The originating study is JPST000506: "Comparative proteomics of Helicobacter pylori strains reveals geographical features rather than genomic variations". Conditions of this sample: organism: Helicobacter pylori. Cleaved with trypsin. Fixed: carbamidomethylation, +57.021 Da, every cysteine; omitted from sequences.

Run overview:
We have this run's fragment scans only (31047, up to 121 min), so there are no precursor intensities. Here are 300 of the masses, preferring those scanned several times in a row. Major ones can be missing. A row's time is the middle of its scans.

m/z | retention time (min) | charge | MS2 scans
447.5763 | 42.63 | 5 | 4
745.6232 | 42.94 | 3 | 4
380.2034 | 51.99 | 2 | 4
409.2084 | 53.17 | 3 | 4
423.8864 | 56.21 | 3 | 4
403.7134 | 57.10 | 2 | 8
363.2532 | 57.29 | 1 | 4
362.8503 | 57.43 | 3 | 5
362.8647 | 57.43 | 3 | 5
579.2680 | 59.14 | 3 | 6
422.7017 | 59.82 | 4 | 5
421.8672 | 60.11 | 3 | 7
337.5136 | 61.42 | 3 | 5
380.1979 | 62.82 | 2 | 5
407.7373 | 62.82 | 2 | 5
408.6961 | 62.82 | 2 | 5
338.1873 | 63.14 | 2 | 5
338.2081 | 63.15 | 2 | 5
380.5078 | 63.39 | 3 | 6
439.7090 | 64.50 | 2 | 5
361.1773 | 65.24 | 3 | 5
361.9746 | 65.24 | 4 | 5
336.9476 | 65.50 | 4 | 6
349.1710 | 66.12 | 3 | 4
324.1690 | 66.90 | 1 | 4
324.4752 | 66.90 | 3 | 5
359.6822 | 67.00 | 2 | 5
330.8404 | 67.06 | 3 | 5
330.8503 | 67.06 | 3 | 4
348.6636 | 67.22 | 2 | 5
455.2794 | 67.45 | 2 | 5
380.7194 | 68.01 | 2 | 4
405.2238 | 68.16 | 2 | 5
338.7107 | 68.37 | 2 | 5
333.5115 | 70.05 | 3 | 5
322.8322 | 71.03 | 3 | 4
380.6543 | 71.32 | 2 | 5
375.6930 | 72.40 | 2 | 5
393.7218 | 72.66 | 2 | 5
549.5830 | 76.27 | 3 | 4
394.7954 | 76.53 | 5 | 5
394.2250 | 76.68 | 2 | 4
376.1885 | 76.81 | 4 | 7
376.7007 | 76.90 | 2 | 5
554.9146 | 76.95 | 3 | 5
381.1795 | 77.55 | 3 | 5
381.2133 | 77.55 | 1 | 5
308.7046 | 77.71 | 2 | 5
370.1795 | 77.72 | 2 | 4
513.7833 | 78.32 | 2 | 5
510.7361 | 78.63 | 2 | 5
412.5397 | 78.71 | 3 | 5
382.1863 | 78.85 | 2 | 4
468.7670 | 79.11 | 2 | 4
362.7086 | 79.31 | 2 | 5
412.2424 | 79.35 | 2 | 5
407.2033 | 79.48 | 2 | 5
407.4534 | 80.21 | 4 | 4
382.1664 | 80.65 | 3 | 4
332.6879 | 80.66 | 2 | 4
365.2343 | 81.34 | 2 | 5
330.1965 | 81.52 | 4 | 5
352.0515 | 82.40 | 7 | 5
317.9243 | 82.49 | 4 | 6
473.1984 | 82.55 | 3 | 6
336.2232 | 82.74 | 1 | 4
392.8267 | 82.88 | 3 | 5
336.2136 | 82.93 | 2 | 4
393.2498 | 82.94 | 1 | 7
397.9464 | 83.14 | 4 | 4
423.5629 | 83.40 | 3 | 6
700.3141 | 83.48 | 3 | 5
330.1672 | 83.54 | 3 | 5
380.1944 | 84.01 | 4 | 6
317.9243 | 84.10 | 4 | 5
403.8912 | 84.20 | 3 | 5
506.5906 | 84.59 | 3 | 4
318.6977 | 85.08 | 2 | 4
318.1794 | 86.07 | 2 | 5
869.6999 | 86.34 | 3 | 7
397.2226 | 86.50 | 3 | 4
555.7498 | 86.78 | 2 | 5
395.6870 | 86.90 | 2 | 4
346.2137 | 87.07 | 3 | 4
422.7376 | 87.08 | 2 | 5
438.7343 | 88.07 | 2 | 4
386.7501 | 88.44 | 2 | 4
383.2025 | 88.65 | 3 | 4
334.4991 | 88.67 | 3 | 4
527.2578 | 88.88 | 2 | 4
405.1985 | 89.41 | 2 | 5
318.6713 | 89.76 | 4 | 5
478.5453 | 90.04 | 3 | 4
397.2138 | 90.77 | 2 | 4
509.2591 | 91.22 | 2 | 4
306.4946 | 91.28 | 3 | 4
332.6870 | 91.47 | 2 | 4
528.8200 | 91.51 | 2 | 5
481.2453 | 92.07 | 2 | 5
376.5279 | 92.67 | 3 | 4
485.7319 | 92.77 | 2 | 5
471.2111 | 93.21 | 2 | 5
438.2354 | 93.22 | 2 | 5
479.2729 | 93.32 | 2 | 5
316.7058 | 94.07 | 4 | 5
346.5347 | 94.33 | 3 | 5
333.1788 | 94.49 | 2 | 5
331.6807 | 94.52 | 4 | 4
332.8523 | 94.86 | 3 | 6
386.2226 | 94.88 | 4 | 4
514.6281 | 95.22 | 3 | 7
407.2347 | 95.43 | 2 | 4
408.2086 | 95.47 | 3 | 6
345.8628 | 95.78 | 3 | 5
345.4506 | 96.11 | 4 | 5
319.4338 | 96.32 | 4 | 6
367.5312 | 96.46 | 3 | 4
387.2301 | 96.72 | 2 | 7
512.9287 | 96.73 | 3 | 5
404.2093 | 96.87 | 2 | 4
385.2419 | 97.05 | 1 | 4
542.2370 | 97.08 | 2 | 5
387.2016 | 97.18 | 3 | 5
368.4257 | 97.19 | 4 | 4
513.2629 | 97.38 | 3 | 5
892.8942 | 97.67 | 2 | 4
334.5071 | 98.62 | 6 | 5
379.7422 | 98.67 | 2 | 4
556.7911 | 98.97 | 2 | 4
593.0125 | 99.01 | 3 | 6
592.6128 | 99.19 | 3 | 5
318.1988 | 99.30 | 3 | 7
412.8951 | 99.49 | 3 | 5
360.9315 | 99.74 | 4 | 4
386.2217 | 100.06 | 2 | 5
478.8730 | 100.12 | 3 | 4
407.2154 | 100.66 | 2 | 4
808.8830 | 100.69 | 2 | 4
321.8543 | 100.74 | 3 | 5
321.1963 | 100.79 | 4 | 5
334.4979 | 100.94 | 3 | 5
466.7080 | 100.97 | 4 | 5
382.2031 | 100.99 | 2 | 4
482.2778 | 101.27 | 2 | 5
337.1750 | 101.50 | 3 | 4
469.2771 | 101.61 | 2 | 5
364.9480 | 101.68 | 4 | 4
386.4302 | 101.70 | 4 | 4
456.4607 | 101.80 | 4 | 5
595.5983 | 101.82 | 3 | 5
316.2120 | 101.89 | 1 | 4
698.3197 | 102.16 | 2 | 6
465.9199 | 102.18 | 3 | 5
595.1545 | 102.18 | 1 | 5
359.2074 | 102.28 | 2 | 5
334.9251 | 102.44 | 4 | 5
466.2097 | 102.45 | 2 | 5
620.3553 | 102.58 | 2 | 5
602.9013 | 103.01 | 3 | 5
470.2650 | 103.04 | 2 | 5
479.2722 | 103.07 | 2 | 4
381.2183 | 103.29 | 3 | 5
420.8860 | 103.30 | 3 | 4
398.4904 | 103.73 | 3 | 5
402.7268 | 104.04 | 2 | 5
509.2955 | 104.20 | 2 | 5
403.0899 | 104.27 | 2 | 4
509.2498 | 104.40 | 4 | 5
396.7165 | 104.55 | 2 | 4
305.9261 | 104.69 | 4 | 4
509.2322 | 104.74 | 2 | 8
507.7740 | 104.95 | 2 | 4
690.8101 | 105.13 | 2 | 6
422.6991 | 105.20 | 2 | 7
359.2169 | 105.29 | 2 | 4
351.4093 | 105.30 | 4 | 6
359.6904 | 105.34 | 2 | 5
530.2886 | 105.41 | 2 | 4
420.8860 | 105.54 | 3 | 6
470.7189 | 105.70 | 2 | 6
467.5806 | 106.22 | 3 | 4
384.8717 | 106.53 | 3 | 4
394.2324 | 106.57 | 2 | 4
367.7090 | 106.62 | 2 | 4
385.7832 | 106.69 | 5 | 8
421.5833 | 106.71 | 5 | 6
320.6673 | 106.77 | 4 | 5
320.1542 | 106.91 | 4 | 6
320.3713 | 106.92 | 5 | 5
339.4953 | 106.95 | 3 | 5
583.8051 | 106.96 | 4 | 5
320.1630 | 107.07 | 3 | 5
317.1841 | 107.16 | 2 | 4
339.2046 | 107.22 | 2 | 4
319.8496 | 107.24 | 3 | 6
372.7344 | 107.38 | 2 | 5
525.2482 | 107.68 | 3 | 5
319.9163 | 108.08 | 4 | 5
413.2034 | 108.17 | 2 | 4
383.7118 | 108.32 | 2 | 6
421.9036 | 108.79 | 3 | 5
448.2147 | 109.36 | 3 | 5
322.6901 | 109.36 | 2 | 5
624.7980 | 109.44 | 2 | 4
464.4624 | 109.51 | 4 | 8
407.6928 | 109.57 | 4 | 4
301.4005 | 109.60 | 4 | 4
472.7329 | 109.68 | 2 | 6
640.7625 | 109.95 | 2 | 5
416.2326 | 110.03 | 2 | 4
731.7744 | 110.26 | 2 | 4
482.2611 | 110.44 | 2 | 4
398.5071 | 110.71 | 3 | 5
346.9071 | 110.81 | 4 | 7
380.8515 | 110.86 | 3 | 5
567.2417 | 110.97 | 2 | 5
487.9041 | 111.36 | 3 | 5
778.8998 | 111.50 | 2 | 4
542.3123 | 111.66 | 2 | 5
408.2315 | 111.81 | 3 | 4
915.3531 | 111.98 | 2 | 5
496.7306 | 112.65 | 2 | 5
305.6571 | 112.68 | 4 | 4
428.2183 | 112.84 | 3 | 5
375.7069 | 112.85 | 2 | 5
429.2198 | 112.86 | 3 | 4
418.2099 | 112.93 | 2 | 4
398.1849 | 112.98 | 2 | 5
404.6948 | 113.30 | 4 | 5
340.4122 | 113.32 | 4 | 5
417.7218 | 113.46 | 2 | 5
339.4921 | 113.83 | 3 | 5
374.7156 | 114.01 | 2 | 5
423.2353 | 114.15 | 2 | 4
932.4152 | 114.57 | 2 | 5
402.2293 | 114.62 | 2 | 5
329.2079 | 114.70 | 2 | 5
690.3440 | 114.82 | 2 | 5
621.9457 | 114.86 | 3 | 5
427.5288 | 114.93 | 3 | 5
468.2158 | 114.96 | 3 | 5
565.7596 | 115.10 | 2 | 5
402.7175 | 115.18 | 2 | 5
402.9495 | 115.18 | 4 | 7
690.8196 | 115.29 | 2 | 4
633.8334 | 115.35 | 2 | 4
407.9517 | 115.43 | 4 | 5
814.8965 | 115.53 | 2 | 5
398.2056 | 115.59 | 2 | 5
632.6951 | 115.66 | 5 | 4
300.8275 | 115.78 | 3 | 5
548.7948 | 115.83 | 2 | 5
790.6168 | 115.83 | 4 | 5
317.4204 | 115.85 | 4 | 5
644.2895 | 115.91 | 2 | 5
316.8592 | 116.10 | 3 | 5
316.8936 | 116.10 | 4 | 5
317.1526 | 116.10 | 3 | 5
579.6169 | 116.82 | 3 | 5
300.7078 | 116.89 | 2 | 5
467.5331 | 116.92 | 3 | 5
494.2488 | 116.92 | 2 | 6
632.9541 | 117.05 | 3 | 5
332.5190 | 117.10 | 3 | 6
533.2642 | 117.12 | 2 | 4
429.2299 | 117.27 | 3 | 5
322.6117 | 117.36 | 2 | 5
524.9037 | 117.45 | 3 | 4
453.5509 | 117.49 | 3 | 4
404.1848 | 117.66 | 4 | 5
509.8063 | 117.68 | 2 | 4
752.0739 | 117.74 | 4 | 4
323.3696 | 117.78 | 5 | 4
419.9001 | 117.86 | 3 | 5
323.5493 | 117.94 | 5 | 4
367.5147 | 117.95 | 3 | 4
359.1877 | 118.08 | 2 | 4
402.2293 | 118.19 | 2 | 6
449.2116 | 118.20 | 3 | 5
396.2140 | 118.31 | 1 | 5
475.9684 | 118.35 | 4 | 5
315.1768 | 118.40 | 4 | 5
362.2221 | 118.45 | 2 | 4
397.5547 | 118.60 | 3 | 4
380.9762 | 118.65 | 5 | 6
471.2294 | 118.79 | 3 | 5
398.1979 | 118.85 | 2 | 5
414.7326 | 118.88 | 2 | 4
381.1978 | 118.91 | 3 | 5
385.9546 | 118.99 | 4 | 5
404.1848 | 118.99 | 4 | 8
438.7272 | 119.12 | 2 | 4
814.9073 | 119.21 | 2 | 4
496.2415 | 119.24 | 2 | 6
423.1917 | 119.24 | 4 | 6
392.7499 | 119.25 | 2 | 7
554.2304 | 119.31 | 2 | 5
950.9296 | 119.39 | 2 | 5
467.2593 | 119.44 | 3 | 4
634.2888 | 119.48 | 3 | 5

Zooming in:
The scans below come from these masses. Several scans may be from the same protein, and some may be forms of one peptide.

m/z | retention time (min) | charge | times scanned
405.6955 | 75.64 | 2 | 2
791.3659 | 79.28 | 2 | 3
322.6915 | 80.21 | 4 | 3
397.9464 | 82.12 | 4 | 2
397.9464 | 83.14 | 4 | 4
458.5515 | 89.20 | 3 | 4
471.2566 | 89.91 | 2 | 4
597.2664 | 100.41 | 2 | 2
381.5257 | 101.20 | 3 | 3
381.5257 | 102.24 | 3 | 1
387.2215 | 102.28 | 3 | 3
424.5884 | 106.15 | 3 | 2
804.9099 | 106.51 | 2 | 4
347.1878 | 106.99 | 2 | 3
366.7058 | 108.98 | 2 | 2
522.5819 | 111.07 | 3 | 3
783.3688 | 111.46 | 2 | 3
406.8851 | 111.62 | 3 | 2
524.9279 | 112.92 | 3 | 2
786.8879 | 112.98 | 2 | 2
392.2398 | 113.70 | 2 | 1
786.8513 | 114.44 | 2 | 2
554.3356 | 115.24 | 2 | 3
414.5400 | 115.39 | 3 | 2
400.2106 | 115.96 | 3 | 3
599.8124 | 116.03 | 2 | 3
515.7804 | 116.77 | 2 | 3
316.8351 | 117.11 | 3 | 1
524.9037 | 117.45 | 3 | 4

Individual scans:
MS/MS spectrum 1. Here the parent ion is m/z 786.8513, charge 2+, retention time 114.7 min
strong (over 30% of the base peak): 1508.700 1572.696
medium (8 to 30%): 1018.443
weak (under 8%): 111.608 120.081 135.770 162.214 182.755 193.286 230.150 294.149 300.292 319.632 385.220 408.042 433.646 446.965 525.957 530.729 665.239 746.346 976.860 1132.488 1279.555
Ranking:
- RLDENTSSDNFM[Oxidation]K, probability 90%
Source protein: L-glutamate gamma-semialdehyde dehydrogenase (A0A6F8ESG6)
Fragment ions:
120.081 immonium F
230.150 y2-CH4SO
294.149 y2
385.220 b3
1018.443 b9
1132.488 b10
1279.555 b11
1572.696 p

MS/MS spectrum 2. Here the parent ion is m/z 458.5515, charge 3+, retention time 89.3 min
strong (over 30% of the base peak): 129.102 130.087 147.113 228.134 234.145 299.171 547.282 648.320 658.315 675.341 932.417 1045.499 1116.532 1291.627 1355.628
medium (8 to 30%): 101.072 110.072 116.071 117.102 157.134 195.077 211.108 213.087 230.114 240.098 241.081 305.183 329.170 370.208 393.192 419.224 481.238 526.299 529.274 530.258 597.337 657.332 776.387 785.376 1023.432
Ranking:
- QEALM[Oxidation]HADEVSK, probability 99%
Source protein: SPOR domain-containing protein (F7218_00255, A0A7K1NY59)
Fragment ions:
101.072 a1
110.072 immonium H
129.102 y1-H2O
130.087 y1-NH3
147.113 y1
230.114 a2
234.145 y2
240.098 b2-H2O
241.081 b2-NH3
393.192 y7++
648.320 y6
785.376 y7
932.417 y8
1023.432 b9-H2O
1045.499 y9
1116.532 y10
Probable second peptide in the scan: VQALNATQQNSAK, 3+, precursor 458.24. Ions: b2 228.134, b3 299.171, y3 305.183, y4 419.224, b5 526.299, y5 547.282, b6 597.337, y6 675.341, y7 776.387

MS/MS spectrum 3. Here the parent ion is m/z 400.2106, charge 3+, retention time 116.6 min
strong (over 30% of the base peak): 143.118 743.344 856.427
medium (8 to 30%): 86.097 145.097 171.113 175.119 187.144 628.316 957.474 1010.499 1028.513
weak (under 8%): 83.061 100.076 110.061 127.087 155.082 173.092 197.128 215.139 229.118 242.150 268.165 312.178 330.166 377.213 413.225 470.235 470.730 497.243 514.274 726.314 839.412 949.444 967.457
Ranking:
- GIATLDNTTHR, probability 99%
Source protein: a variant or close relative of L-glutamate gamma-semialdehyde dehydrogenase (A0A6F8ESG6)
Fragment ions:
86.097 immonium L/I
143.118 a2
145.097 int. AT-CO
155.082 int. AT-H2O
171.113 b2
173.092 int. AT
175.119 y1
187.144 int. TL-CO
197.128 int. TL-H2O
215.139 int. TL
229.118 int. LD
242.150 b3
312.178 y2
330.166 int. TLD
413.225 y3
470.235 y8-H2O++
470.730 y8-NH3++
497.243 y4-NH3
514.274 y4
628.316 y5
726.314 y6-NH3
743.344 y6
856.427 y7
957.474 y8
1010.499 y9-H2O
1028.513 y9

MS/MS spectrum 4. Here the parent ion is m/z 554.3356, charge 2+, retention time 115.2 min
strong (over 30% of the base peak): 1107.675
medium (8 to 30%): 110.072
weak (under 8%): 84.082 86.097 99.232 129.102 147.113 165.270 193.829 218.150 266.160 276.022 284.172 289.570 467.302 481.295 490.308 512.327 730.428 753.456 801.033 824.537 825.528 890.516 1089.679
Ranking:
- RLLEQIHAK, probability 98%
Source protein: Uncharacterized protein (BB432_02300, A0A2A6TTK6)
Fragment ions:
84.082 immonium K-NH3
86.097 immonium L/I
110.072 immonium H
129.102 y1-H2O
147.113 y1
218.150 y2
512.327 b4
753.456 b6
890.516 b7

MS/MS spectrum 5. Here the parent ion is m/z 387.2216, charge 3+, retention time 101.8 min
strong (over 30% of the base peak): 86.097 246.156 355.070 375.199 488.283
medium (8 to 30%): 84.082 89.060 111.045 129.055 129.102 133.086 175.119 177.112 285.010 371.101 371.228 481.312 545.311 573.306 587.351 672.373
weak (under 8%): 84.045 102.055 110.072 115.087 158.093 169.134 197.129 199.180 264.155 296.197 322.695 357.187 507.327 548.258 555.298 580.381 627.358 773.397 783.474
Ranking:
- M[Oxidation]TKPVVIEAR, probability 99%
Source protein: SPOR domain-containing protein (F7218_00255, A0A7K1NY59)
Fragment ions:
84.045 immonium E-H2O
84.082 immonium K-NH3
86.097 immonium L/I
102.055 immonium E
158.093 y1-NH3
169.134 int. PV-CO
175.119 y1
197.129 int. PV
246.156 y2
296.197 int. PVV
357.187 y3-H2O
375.199 y3
488.283 y4
545.311 a5
555.298 b5-H2O
573.306 b5
587.351 y5
672.373 b6
783.474 y7

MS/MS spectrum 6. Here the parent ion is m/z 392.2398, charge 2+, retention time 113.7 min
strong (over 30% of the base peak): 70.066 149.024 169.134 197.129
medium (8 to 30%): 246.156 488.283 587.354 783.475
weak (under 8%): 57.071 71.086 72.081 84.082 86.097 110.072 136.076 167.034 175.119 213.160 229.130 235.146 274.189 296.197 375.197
Compared with scan 5, this peptide measures about 376.18 Da lighter. Shared peaks include that scan's y1, y2, y3, y4 and y5. Shifted by that mass: that scan's b5 to 197.129 (b2 here), b6 to 296.197 (b3 here).
Ranking:
- PVVIEAR, probability 99%
Source protein: SPOR domain-containing protein (F7218_00255, A0A7K1NY59)
Fragment ions:
70.066 immonium P
72.081 immonium V
86.097 immonium L/I
169.134 a2
175.119 y1
197.129 b2
213.160 int. VI
229.130 y2-NH3
246.156 y2
296.197 b3
375.197 y3
488.283 y4
587.354 y5
783.475 p

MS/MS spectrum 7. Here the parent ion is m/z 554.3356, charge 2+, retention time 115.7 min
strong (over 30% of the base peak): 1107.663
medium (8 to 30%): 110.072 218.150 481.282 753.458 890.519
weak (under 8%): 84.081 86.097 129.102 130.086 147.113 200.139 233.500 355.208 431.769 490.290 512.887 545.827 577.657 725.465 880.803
Same precursor as scan 4. Recurring here: that scan's b6, b7, y1 and y2.
Ranking:
- RLLEQIHAK, probability 90%
Source protein: Uncharacterized protein (BB432_02300, A0A2A6TTK6)
Fragment ions:
84.081 immonium K-NH3
86.097 immonium L/I
110.072 immonium H
129.102 y1-H2O
130.086 y1-NH3
147.113 y1
200.139 y2-H2O
218.150 y2
355.208 y3
481.282 b8++
545.827 p-NH3++
725.465 a6
753.458 b6
890.519 b7
1107.663 p

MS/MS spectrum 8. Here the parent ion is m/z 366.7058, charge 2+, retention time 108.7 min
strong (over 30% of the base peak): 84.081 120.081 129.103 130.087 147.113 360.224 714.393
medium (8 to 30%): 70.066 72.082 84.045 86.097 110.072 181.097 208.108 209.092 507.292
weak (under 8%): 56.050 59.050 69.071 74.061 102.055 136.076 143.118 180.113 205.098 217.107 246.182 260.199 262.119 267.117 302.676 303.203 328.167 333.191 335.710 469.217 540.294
Ranking:
- QPFGGVK, probability 99%
Source protein: L-glutamate gamma-semialdehyde dehydrogenase (A0A6F8ESG6)
Fragment ions:
70.066 immonium P
72.082 immonium V
84.045 immonium Q-NH3
84.081 immonium K-NH3
120.081 immonium F
129.103 y1-H2O
130.087 y1-NH3
147.113 y1
205.098 int. FG
208.108 b2-H2O
209.092 b2-NH3
246.182 y2
262.119 int. FGG
302.676 y6++
303.203 y3
360.224 y4
469.217 b5-H2O
507.292 y5

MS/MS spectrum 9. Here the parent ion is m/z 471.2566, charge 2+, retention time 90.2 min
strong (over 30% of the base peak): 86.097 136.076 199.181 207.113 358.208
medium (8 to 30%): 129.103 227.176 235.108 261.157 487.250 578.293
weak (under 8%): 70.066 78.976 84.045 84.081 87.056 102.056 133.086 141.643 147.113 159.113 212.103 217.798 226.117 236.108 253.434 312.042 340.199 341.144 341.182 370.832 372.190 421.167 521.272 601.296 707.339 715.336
Ranking:
- LLNNPENK, probability 98%
Source protein: L-glutamate gamma-semialdehyde dehydrogenase (A0A6F8ESG6)
Fragment ions:
70.066 immonium P
84.045 immonium E-H2O
84.081 immonium K-NH3
86.097 immonium L/I
87.056 immonium N
102.056 immonium E
129.103 y1-H2O
147.113 y1
199.181 a2
227.176 b2
261.157 y2
341.144 int. NPE
372.190 y3-H2O
487.250 y4
601.296 y5
715.336 y6
Probable second peptide in the scan: YAEGYPNK, 2+, precursor 471.22. Ions: b2 235.108, y3 358.208, y4 521.272, y5 578.293, y6 707.339

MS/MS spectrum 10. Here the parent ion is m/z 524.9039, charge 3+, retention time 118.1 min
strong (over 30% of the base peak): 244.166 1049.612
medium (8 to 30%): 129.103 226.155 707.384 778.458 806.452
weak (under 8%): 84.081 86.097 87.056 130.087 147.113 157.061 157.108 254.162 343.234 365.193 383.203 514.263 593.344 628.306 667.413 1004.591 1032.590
Ranking:
- RLDENTSSDNFM[Oxidation]K, probability 90%
Source protein: L-glutamate gamma-semialdehyde dehydrogenase (A0A6F8ESG6)
Fragment ions:
84.081 immonium K-NH3
86.097 immonium L/I
87.056 immonium N
129.103 y1-H2O
130.087 y1-NH3
147.113 y1
514.263 b4
628.306 b5
Probable second peptide in the scan: RPEPLNVPK, 2+, precursor 525.31. Ions: y2 244.166, b2 254.162, y3 343.234, b3 383.203, b5 593.344, y6 667.413, b6 707.384, b7 806.452

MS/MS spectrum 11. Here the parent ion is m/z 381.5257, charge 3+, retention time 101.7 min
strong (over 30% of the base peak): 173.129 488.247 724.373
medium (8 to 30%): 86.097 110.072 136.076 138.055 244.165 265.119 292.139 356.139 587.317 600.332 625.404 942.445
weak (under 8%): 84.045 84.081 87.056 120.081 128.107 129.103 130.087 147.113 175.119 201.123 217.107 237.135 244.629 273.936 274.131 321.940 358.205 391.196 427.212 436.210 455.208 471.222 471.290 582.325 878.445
Ranking:
- SIAM[Oxidation]HVPSER, probability 99%
Source protein: Beta-ketoacyl-[acyl-carrier-protein] synthase III (fabH, O24994)
Fragment ions:
84.045 immonium E-H2O
86.097 immonium L/I
110.072 immonium H
173.129 a2
175.119 y1
201.123 b2
237.135 int. HV
244.165 a3
244.629 y4++
356.139 int. AM[Oxidation]H
391.196 y3
436.210 y7++
455.208 int. AM[Oxidation]HV
471.222 y4-NH3
488.247 y4
587.317 y5
724.373 y6
878.445 y8-CH4SO
942.445 y8

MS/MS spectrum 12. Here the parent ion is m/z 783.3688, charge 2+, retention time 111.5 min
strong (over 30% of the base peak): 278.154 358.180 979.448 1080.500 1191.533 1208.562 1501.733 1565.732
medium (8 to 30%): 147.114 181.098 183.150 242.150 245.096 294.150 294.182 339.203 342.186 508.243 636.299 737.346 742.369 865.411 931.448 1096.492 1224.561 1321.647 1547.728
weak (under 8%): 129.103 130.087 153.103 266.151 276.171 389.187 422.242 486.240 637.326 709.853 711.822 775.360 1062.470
Ranking:
- M[Oxidation]PIQTNQTQTEMK, probability 99%
Source protein: SPOR domain-containing protein (F7218_00255, A0A7K1NY59)
Fragment ions:
129.103 y1-H2O
130.087 y1-NH3
147.114 y1
181.098 b2-CH4SO
242.150 int. IQ
245.096 b2
278.154 y2
294.182 b3-CH4SO
339.203 int. PIQ
358.180 b3
389.187 y3-H2O
422.242 b4-CH4SO
486.240 b4
508.243 y4
636.299 y5
709.853 y12++
737.346 y6
865.411 y7
979.448 y8
1080.500 y9
1191.533 y10-NH3
1208.562 y10
1321.647 y11
1565.732 p

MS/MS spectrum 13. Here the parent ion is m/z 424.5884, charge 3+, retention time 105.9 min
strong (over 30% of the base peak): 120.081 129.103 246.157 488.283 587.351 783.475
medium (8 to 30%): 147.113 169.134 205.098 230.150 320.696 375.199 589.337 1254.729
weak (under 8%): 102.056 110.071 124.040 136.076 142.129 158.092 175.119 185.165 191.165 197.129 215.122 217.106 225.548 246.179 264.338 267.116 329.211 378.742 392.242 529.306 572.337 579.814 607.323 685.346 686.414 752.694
Relative to scan 6, the neutral mass is about 488.28 Da heavier. Recurring here: that scan's y1, y2, y3, y4 and y5.
Ranking:
- KMTKPVVIEAR, probability 99%
Source protein: SPOR domain-containing protein (F7218_00255, A0A7K1NY59)
Fragment ions:
102.056 immonium E
158.092 y1-NH3
169.134 int. PV-CO
175.119 y1
197.129 int. PV
230.150 int. TK
246.157 y2
375.199 y3
392.242 y7++
488.283 y4
572.337 y10++
587.351 y5
686.414 y6
783.475 y7

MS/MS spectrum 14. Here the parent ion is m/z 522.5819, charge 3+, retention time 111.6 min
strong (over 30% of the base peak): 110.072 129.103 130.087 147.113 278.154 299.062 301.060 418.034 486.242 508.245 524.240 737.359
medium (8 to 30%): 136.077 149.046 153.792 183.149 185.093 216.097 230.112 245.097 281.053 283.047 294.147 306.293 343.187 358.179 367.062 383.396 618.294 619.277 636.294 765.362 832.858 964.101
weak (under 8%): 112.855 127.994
Same neutral mass as scan 12, in a different charge state and at about the same time. Shared peaks include that scan's b2, b3, b4, y1, y2, y4, y5 and y6.
Ranking:
- M[Oxidation]PIQTNQTQTEMK, probability 99%
Source protein: SPOR domain-containing protein (F7218_00255, A0A7K1NY59)
Fragment ions:
129.103 y1-H2O
130.087 y1-NH3
147.113 y1
216.097 int. TN
230.112 int. QT
245.097 b2
278.154 y2
358.179 b3
486.242 b4
508.245 y4
618.294 y5-H2O
619.277 y5-NH3
636.294 y5
737.359 y6

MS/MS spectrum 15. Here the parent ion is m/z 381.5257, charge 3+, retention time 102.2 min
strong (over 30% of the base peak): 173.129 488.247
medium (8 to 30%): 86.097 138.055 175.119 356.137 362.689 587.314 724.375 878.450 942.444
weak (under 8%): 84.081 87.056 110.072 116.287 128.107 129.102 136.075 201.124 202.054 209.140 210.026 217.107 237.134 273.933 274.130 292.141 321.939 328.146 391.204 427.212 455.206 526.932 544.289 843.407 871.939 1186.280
The same precursor as scan 11. Recurring here: that scan's b2, y1, y4, y5, y6 and y8.
Ranking:
- SIAM[Oxidation]HVPSER, probability 99%
Source protein: Beta-ketoacyl-[acyl-carrier-protein] synthase III (fabH, O24994)
Fragment ions:
86.097 immonium L/I
110.072 immonium H
173.129 a2
175.119 y1
201.124 b2
209.140 int. HV-CO
237.134 int. HV
356.137 int. AM[Oxidation]H
362.689 y6++
455.206 int. AM[Oxidation]HV
488.247 y4
587.314 y5
724.375 y6
878.450 y8-CH4SO
942.444 y8

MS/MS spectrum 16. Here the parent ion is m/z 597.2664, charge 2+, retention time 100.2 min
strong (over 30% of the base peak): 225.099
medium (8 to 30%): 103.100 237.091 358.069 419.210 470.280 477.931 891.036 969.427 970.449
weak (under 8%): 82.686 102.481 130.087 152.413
Ranking:
- HSTDCLDFAK, probability 60%
Source protein: VirB4 family type IV secretion/conjugal transfer ATPase (C2842_02280, A0AAC8N186), if the peptide is right
Fragment ions:
130.087 y1-NH3
225.099 b2
969.427 y8

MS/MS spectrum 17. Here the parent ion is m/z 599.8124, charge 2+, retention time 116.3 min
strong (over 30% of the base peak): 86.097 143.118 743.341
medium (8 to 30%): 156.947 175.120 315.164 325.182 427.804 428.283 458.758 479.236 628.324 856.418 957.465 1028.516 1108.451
Same neutral mass as scan 3, in a different charge state and at about the same time. Recurring here: scan 3's y1, y5, y6, y7, y8 and y9.
Ranking:
- GIATLDNTTHR, probability 99%
Source protein: a variant or close relative of L-glutamate gamma-semialdehyde dehydrogenase (A0A6F8ESG6)
Fragment ions:
86.097 immonium L/I
143.118 a2
175.120 y1
325.182 b4-H2O
479.236 y8++
628.324 y5
743.341 y6
856.418 y7
957.465 y8
1028.516 y9

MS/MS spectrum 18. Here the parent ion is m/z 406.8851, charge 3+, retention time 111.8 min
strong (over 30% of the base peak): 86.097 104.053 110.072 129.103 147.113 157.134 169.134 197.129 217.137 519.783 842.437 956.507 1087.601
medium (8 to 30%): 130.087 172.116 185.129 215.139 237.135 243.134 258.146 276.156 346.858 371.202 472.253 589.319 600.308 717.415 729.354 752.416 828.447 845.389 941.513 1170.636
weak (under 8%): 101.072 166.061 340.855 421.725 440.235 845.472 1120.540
Ranking:
- MLEQKEEALK, probability 99%
Source protein: DUF2130 domain-containing protein (F7218_06250, A0A7K1P1I7)
Fragment ions:
86.097 immonium L/I
101.072 immonium Q
104.053 immonium M
129.103 y1-H2O
130.087 y1-NH3
147.113 y1
157.134 int. AL-CO
185.129 int. AL
215.139 int. LE-CO
217.137 a2
243.134 int. LE
258.146 int. KE
589.319 y5
717.415 y6
828.447 y7-NH3
845.472 y7
956.507 y8-H2O
1087.601 y9

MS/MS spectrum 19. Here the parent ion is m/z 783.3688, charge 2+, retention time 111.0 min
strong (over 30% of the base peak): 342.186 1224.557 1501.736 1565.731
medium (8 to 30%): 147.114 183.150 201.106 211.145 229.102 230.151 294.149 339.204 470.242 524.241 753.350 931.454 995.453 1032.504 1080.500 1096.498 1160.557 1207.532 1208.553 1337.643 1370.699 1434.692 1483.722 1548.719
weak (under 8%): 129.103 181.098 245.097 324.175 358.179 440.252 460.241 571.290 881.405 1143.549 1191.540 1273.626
Ranking:
- MPIQTNQTQTEM[Oxidation]K, probability 99%
Source protein: SPOR domain-containing protein (F7218_00255, A0A7K1NY59)
Fragment ions:
129.103 y1-H2O
147.114 y1
183.150 int. PI-CO
201.106 a2
211.145 int. PI
229.102 b2
230.151 y2-CH4SO
294.149 y2
324.175 b3-H2O
339.204 int. PIQ
342.186 b3
440.252 int. PIQT
460.241 y4-CH4SO
470.242 b4
524.241 y4
571.290 b5
753.350 y6
881.405 y7
931.454 y8-CH4SO
995.453 y8
1032.504 y9-CH4SO
1096.498 y9
1143.549 b10
1160.557 y10-CH4SO
1207.532 y10-NH3
1224.557 y10
1337.643 y11
1370.699 y12-CH4SO
1434.692 y12
1565.731 p

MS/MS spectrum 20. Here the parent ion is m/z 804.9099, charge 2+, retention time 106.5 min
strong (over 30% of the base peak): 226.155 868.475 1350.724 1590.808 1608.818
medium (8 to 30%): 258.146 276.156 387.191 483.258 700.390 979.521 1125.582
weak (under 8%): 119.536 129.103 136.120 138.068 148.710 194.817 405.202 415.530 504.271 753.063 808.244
Ranking:
- EEPKQEPAPVVEEK, probability 99%
Source protein: Outer membrane protein Omp18 (HK440_06255, A0A2T6R3Y4)
Fragment ions:
129.103 y1-H2O
226.155 int. PK
258.146 y2-H2O
276.156 y2
387.191 y3-H2O
405.202 y3
483.258 int. EPKQ
504.271 y4
700.390 y6
868.475 y8
979.521 y9-H2O
1125.582 y10
1350.724 y12
1608.818 p

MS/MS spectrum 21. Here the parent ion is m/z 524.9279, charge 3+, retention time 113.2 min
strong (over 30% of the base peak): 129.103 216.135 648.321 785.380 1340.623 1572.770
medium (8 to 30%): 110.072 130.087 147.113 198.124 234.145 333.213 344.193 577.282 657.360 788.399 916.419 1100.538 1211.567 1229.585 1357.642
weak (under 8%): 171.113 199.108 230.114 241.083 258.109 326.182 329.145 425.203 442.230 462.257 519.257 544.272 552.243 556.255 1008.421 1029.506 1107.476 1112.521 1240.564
Relative to scan 2, this peptide measures about 199.13 Da heavier. Recurring here: scan 2's y1, y2, y6 and y7.
Ranking:
- SKQEALMHADEVSK, probability 99%
Source protein: SPOR domain-containing protein (F7218_00255, A0A7K1NY59)
Fragment ions:
110.072 immonium H
129.103 y1-H2O
130.087 y1-NH3
147.113 y1
198.124 b2-H2O
199.108 b2-NH3
216.135 b2
230.114 int. QE-CO
234.145 y2
258.109 int. QE
326.182 b3-H2O
329.145 int. QEA
333.213 y3
344.193 b3
442.230 int. QEAL
462.257 y4
519.257 p-NH3+++
544.272 b5
577.282 y5
648.321 y6
657.360 b6
785.380 y7
788.399 b7
916.419 y8
1029.506 y9
1100.538 y10
1211.567 y11-H2O
1229.585 y11
1240.564 b11
1340.623 y12-NH3
1357.642 y12
1572.770 p

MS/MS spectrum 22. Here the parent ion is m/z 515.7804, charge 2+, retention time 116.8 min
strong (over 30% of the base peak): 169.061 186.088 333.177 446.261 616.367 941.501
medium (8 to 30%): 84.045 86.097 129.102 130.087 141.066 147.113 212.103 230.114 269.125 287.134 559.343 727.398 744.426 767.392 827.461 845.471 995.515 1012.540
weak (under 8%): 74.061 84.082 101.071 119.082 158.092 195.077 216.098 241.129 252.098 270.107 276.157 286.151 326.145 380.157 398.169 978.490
Ranking:
- ANTQGLIGEK, probability 99%
Source protein: Putative Outer membrane protein (A0A6F8EKS1)
Fragment ions:
74.061 immonium T
84.045 immonium E-H2O
84.082 immonium K-NH3
86.097 immonium L/I
101.071 immonium Q
129.102 y1-H2O
130.087 y1-NH3
147.113 y1
158.092 a2
169.061 b2-NH3
186.088 b2
212.103 int. TQ-H2O
216.098 int. NT
230.114 int. TQ
269.125 b3-H2O
270.107 b3-NH3
276.157 y2
287.134 b3
333.177 y3
398.169 b4-NH3
446.261 y4
559.343 y5
616.367 y6
727.398 y7-NH3
744.426 y7
827.461 y8-H2O
845.471 y8
941.501 y9-H2O

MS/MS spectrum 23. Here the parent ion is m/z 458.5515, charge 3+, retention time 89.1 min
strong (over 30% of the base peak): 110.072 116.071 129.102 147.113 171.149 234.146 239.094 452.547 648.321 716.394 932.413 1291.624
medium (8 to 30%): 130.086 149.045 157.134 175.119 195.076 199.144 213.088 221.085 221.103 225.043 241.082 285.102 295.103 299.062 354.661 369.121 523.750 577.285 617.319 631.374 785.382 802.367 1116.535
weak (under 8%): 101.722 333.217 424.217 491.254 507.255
Same precursor as scan 2 and at about the same time. Recurring here: that scan's y1, y2, y6, y7, y8 and y10.
Ranking:
- QEALM[Oxidation]HADEVSK, probability 99%
Source protein: SPOR domain-containing protein (F7218_00255, A0A7K1NY59)
Fragment ions:
110.072 immonium H
129.102 y1-H2O
130.086 y1-NH3
147.113 y1
234.146 y2
241.082 b2-NH3
333.217 y3
354.661 b6-H2O++
424.217 b4-H2O
452.547 p-H2O+++
577.285 y5
648.321 y6
785.382 y7
932.413 y8
1116.535 y10

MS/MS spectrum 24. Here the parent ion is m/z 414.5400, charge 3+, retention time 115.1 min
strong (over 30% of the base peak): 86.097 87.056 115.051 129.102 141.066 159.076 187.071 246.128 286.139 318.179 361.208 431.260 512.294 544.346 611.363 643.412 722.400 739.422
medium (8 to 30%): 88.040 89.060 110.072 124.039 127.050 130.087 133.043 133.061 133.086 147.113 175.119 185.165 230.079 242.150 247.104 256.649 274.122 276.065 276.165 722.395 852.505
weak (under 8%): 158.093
Ranking:
- GGDCIQVVHTR, probability 99%
Source protein: DUF2130 domain-containing protein (F7218_06250, A0A7K1P1I7)
Fragment ions:
86.097 immonium L/I
87.056 a2
88.040 immonium D
110.072 immonium H
115.051 b2
133.043 immonium C(cam)
158.093 y1-NH3
175.119 y1
230.079 b3
242.150 int. IQ
246.128 int. CI-CO
256.649 y4++
274.122 int. CI
276.065 int. DC
276.165 y2
361.208 y6-H2O++
512.294 y4
611.363 y5
722.395 y6-NH3
739.422 y6
852.505 y7

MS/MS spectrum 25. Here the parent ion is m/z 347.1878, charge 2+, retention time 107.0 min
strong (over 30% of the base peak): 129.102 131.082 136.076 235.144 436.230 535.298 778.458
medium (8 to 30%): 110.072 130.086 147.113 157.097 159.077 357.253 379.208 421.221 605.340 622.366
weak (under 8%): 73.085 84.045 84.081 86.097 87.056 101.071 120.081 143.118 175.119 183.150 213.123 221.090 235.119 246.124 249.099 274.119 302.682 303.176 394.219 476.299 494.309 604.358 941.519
Ranking:
- SAVGFGR, probability 90%
Source protein: L-glutamate gamma-semialdehyde dehydrogenase (A0A6F8ESG6)
Fragment ions:
120.081 immonium F
131.082 a2
159.077 b2
175.119 y1
379.208 y3
436.230 y4
535.298 y5
Probable second peptide in the scan: VYGVQHPIK, 3+, precursor 347.53. Ions: y1 147.113, y4 494.309, y5 622.366, y7 778.458, y8 941.519

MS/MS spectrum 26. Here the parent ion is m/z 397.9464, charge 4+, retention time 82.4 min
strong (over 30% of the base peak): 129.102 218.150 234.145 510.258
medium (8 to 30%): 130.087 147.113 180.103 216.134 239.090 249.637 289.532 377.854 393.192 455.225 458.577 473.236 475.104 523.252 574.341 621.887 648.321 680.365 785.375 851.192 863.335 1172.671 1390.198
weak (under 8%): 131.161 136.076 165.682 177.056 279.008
Relative to scan 21, this peptide measures about 15.99 Da heavier. The peaks in common include that scan's b2, y1, y2, y6 and y7.
Ranking:
- SKQEALM[Oxidation]HADEVSK, probability 99%
Source protein: SPOR domain-containing protein (F7218_00255, A0A7K1NY59)
Fragment ions:
129.102 y1-H2O
130.087 y1-NH3
147.113 y1
216.134 b2
234.145 y2
393.192 y7++
455.225 b4-H2O
473.236 b4
523.252 y9++
648.321 y6
785.375 y7

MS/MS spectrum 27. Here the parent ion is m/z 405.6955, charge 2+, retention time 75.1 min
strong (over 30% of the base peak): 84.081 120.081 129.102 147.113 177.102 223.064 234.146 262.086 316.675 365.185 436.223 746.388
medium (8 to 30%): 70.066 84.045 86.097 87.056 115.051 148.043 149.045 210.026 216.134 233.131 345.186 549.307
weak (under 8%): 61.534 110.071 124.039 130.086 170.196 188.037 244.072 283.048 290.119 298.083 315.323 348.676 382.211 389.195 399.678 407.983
Ranking:
- GGM[Oxidation]IAMSK, probability 99%
Source protein: 3-oxoacyl-[acyl-carrier-protein] reductase (A0A2Z2P3V0)
Fragment ions:
84.081 immonium K-NH3
86.097 immonium L/I
87.056 a2
115.051 b2
129.102 y1-H2O
130.086 y1-NH3
147.113 y1
216.134 y2-H2O
234.146 y2
244.072 b3-H2O
262.086 b3
290.119 int. AMS
316.675 y6-CH4SO++
348.676 y6++
365.185 y3
382.211 b5-CH4SO
436.223 y4
549.307 y5

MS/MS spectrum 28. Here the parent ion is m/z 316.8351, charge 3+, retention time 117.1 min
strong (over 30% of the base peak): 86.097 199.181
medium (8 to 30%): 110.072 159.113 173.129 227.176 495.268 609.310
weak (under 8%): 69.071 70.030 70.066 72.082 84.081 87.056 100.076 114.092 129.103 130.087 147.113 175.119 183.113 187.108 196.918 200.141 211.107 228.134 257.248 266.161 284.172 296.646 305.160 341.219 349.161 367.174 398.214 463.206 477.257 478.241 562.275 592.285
Ranking:
- SVSISYHR, probability 65%
Source protein: L-glutamate gamma-semialdehyde dehydrogenase (A0A6F8ESG6), if the peptide is right
Fragment ions:
72.082 immonium V
86.097 immonium L/I
110.072 immonium H
159.113 a2
175.119 y1
187.108 b2
562.275 y4

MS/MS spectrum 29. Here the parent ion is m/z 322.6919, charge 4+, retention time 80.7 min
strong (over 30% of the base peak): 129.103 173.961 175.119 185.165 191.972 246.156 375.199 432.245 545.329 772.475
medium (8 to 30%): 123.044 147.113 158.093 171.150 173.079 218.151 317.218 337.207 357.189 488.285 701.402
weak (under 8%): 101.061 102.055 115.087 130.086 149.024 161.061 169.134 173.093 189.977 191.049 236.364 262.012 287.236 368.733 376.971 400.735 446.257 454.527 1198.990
Against scan 13, the neutral mass is about 16.00 Da heavier. Shared peaks include scan 13's y1, y2, y3 and y4.
Ranking:
- KM[Oxidation]TKPVVIEAR, probability 99%
Source protein: SPOR domain-containing protein (F7218_00255, A0A7K1NY59)
Fragment ions:
102.055 immonium E
158.093 y1-NH3
175.119 y1
246.156 y2
357.189 y3-H2O
375.199 y3
400.735 b7++
488.285 y4
701.402 b6

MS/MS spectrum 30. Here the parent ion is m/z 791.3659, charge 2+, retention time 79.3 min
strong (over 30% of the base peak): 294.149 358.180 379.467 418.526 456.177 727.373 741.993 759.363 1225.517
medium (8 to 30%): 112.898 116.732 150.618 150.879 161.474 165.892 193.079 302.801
Ranking:
- M[Oxidation]PIQTNQTQTEM[Oxidation]K, probability 60%
Source protein: SPOR domain-containing protein (F7218_00255, A0A7K1NY59), if the peptide is right
Fragment ions:
294.149 y2
358.180 b3
759.363 p-CH4SO++

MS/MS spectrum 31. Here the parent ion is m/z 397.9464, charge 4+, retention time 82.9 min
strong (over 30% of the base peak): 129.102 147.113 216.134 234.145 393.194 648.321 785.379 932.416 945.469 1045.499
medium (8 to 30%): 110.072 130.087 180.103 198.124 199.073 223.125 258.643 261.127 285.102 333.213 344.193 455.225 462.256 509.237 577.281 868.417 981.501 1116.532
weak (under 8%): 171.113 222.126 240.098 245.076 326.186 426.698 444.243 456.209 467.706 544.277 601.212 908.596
Same precursor as scan 26. Recurring here: scan 26's b2, y1, y2, y6, y7 and y7++.
Ranking:
- SKQEALM[Oxidation]HADEVSK, probability 99%
Source protein: SPOR domain-containing protein (F7218_00255, A0A7K1NY59)
Fragment ions:
110.072 immonium H
129.102 y1-H2O
130.087 y1-NH3
147.113 y1
198.124 b2-H2O
216.134 b2
234.145 y2
245.076 int. DE
261.127 int. LM[Oxidation]
285.102 int. M[Oxidation]H
326.186 b3-H2O
333.213 y3
344.193 b3
393.194 y7++
444.243 y4-H2O
455.225 b4-H2O
456.209 b4-NH3
462.256 y4
544.277 b5
577.281 y5
648.321 y6
785.379 y7
868.417 y8-CH4SO
932.416 y8
981.501 y9-CH4SO
1045.499 y9
1116.532 y10

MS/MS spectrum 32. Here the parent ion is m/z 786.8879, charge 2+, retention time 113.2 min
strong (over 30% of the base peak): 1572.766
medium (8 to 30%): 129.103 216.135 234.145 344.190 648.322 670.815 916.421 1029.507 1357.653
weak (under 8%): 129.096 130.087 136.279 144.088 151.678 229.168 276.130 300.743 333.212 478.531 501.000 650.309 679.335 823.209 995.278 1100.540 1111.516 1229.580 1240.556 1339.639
The same neutral mass as scan 21, in a different charge state and at about the same time. The peaks in common include scan 21's y2, y3, y6, y8, y9, y10, y11 and y12.
Ranking:
- SKQEALMHADEVSK, probability 99%
Source protein: SPOR domain-containing protein (F7218_00255, A0A7K1NY59)
Fragment ions:
129.103 y1-H2O
130.087 y1-NH3
216.135 b2
234.145 y2
333.212 y3
344.190 b3
648.322 y6
670.815 y12-NH3++
679.335 y12++
916.421 y8
1029.507 y9
1100.540 y10
1111.516 b10
1229.580 y11
1240.556 b11
1339.639 b12
1357.653 y12
1572.766 p

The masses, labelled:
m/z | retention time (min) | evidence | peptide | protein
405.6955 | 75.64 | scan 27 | GGM[Oxidation]IAMSK | 3-oxoacyl-[acyl-carrier-protein] reductase (A0A2Z2P3V0)
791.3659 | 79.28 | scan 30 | M[Oxidation]PIQTNQTQTEM[Oxidation]K (uncertain) | SPOR domain-containing protein (A0A7K1NY59), if the peptide is right
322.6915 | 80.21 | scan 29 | KM[Oxidation]TKPVVIEAR | SPOR domain-containing protein (A0A7K1NY59)
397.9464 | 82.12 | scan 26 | SKQEALM[Oxidation]HADEVSK | SPOR domain-containing protein (A0A7K1NY59)
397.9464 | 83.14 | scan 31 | SKQEALM[Oxidation]HADEVSK | SPOR domain-containing protein (A0A7K1NY59)
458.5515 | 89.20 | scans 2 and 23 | QEALM[Oxidation]HADEVSK | SPOR domain-containing protein (A0A7K1NY59)
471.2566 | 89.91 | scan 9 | LLNNPENK | L-glutamate gamma-semialdehyde dehydrogenase (A0A6F8ESG6)
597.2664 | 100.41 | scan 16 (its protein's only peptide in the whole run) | HSTDCLDFAK (uncertain) | VirB4 family type IV secretion/conjugal transfer ATPase (A0AAC8N186), if the peptide is right (rests on one peptide)
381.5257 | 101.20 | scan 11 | SIAM[Oxidation]HVPSER | fabH
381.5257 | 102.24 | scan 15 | SIAM[Oxidation]HVPSER | fabH
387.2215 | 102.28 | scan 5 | M[Oxidation]TKPVVIEAR | SPOR domain-containing protein (A0A7K1NY59)
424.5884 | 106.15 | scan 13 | KMTKPVVIEAR | SPOR domain-containing protein (A0A7K1NY59)
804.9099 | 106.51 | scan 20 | EEPKQEPAPVVEEK | Outer membrane protein Omp18 (A0A2T6R3Y4)
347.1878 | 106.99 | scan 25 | SAVGFGR | L-glutamate gamma-semialdehyde dehydrogenase (A0A6F8ESG6)
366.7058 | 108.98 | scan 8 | QPFGGVK | L-glutamate gamma-semialdehyde dehydrogenase (A0A6F8ESG6)
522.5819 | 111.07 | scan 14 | M[Oxidation]PIQTNQTQTEMK | SPOR domain-containing protein (A0A7K1NY59)
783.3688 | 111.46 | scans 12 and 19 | MPIQTNQTQTEM[Oxidation]K | SPOR domain-containing protein (A0A7K1NY59)
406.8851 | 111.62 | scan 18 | MLEQKEEALK | DUF2130 domain-containing protein (A0A7K1P1I7)
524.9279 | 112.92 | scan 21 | SKQEALMHADEVSK | SPOR domain-containing protein (A0A7K1NY59)
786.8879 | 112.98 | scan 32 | SKQEALMHADEVSK | SPOR domain-containing protein (A0A7K1NY59)
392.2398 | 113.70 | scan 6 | PVVIEAR | SPOR domain-containing protein (A0A7K1NY59)
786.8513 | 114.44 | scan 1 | RLDENTSSDNFM[Oxidation]K | L-glutamate gamma-semialdehyde dehydrogenase (A0A6F8ESG6)
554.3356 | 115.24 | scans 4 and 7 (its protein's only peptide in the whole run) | RLLEQIHAK | Uncharacterized protein (A0A2A6TTK6) (rests on one peptide)
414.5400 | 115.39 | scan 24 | GGDCIQVVHTR | DUF2130 domain-containing protein (A0A7K1P1I7)
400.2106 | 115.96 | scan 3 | GIATLDNTTHR | a variant or close relative of L-glutamate gamma-semialdehyde dehydrogenase (A0A6F8ESG6)
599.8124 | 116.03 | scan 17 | GIATLDNTTHR | a variant or close relative of L-glutamate gamma-semialdehyde dehydrogenase (A0A6F8ESG6)
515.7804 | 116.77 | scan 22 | ANTQGLIGEK | Putative Outer membrane protein (A0A6F8EKS1)
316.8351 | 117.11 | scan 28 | SVSISYHR (uncertain) | L-glutamate gamma-semialdehyde dehydrogenase (A0A6F8ESG6), if the peptide is right
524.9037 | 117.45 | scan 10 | RLDENTSSDNFM[Oxidation]K | L-glutamate gamma-semialdehyde dehydrogenase (A0A6F8ESG6)

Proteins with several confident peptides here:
- Scans 1, 3, 8, 9, 10, 17 and 25: 5 peptides of L-glutamate gamma-semialdehyde dehydrogenase (A0A6F8ESG6) or of its close relatives. Scan 28 may belong here too.
- Scans 2, 5, 6, 12, 13, 14, 19, 21, 23, 26, 29, 31 and 32: 6 peptides of SPOR domain-containing protein (F7218_00255, A0A7K1NY59). These scans cover residues 107-119 and 245-269 of its 269 residues. Scan 30 may belong here too.
- Scans 18 and 24: 2 peptides of DUF2130 domain-containing protein (F7218_06250, A0A7K1P1I7). These scans cover residues 60-69 and 242-252 of its 433 residues.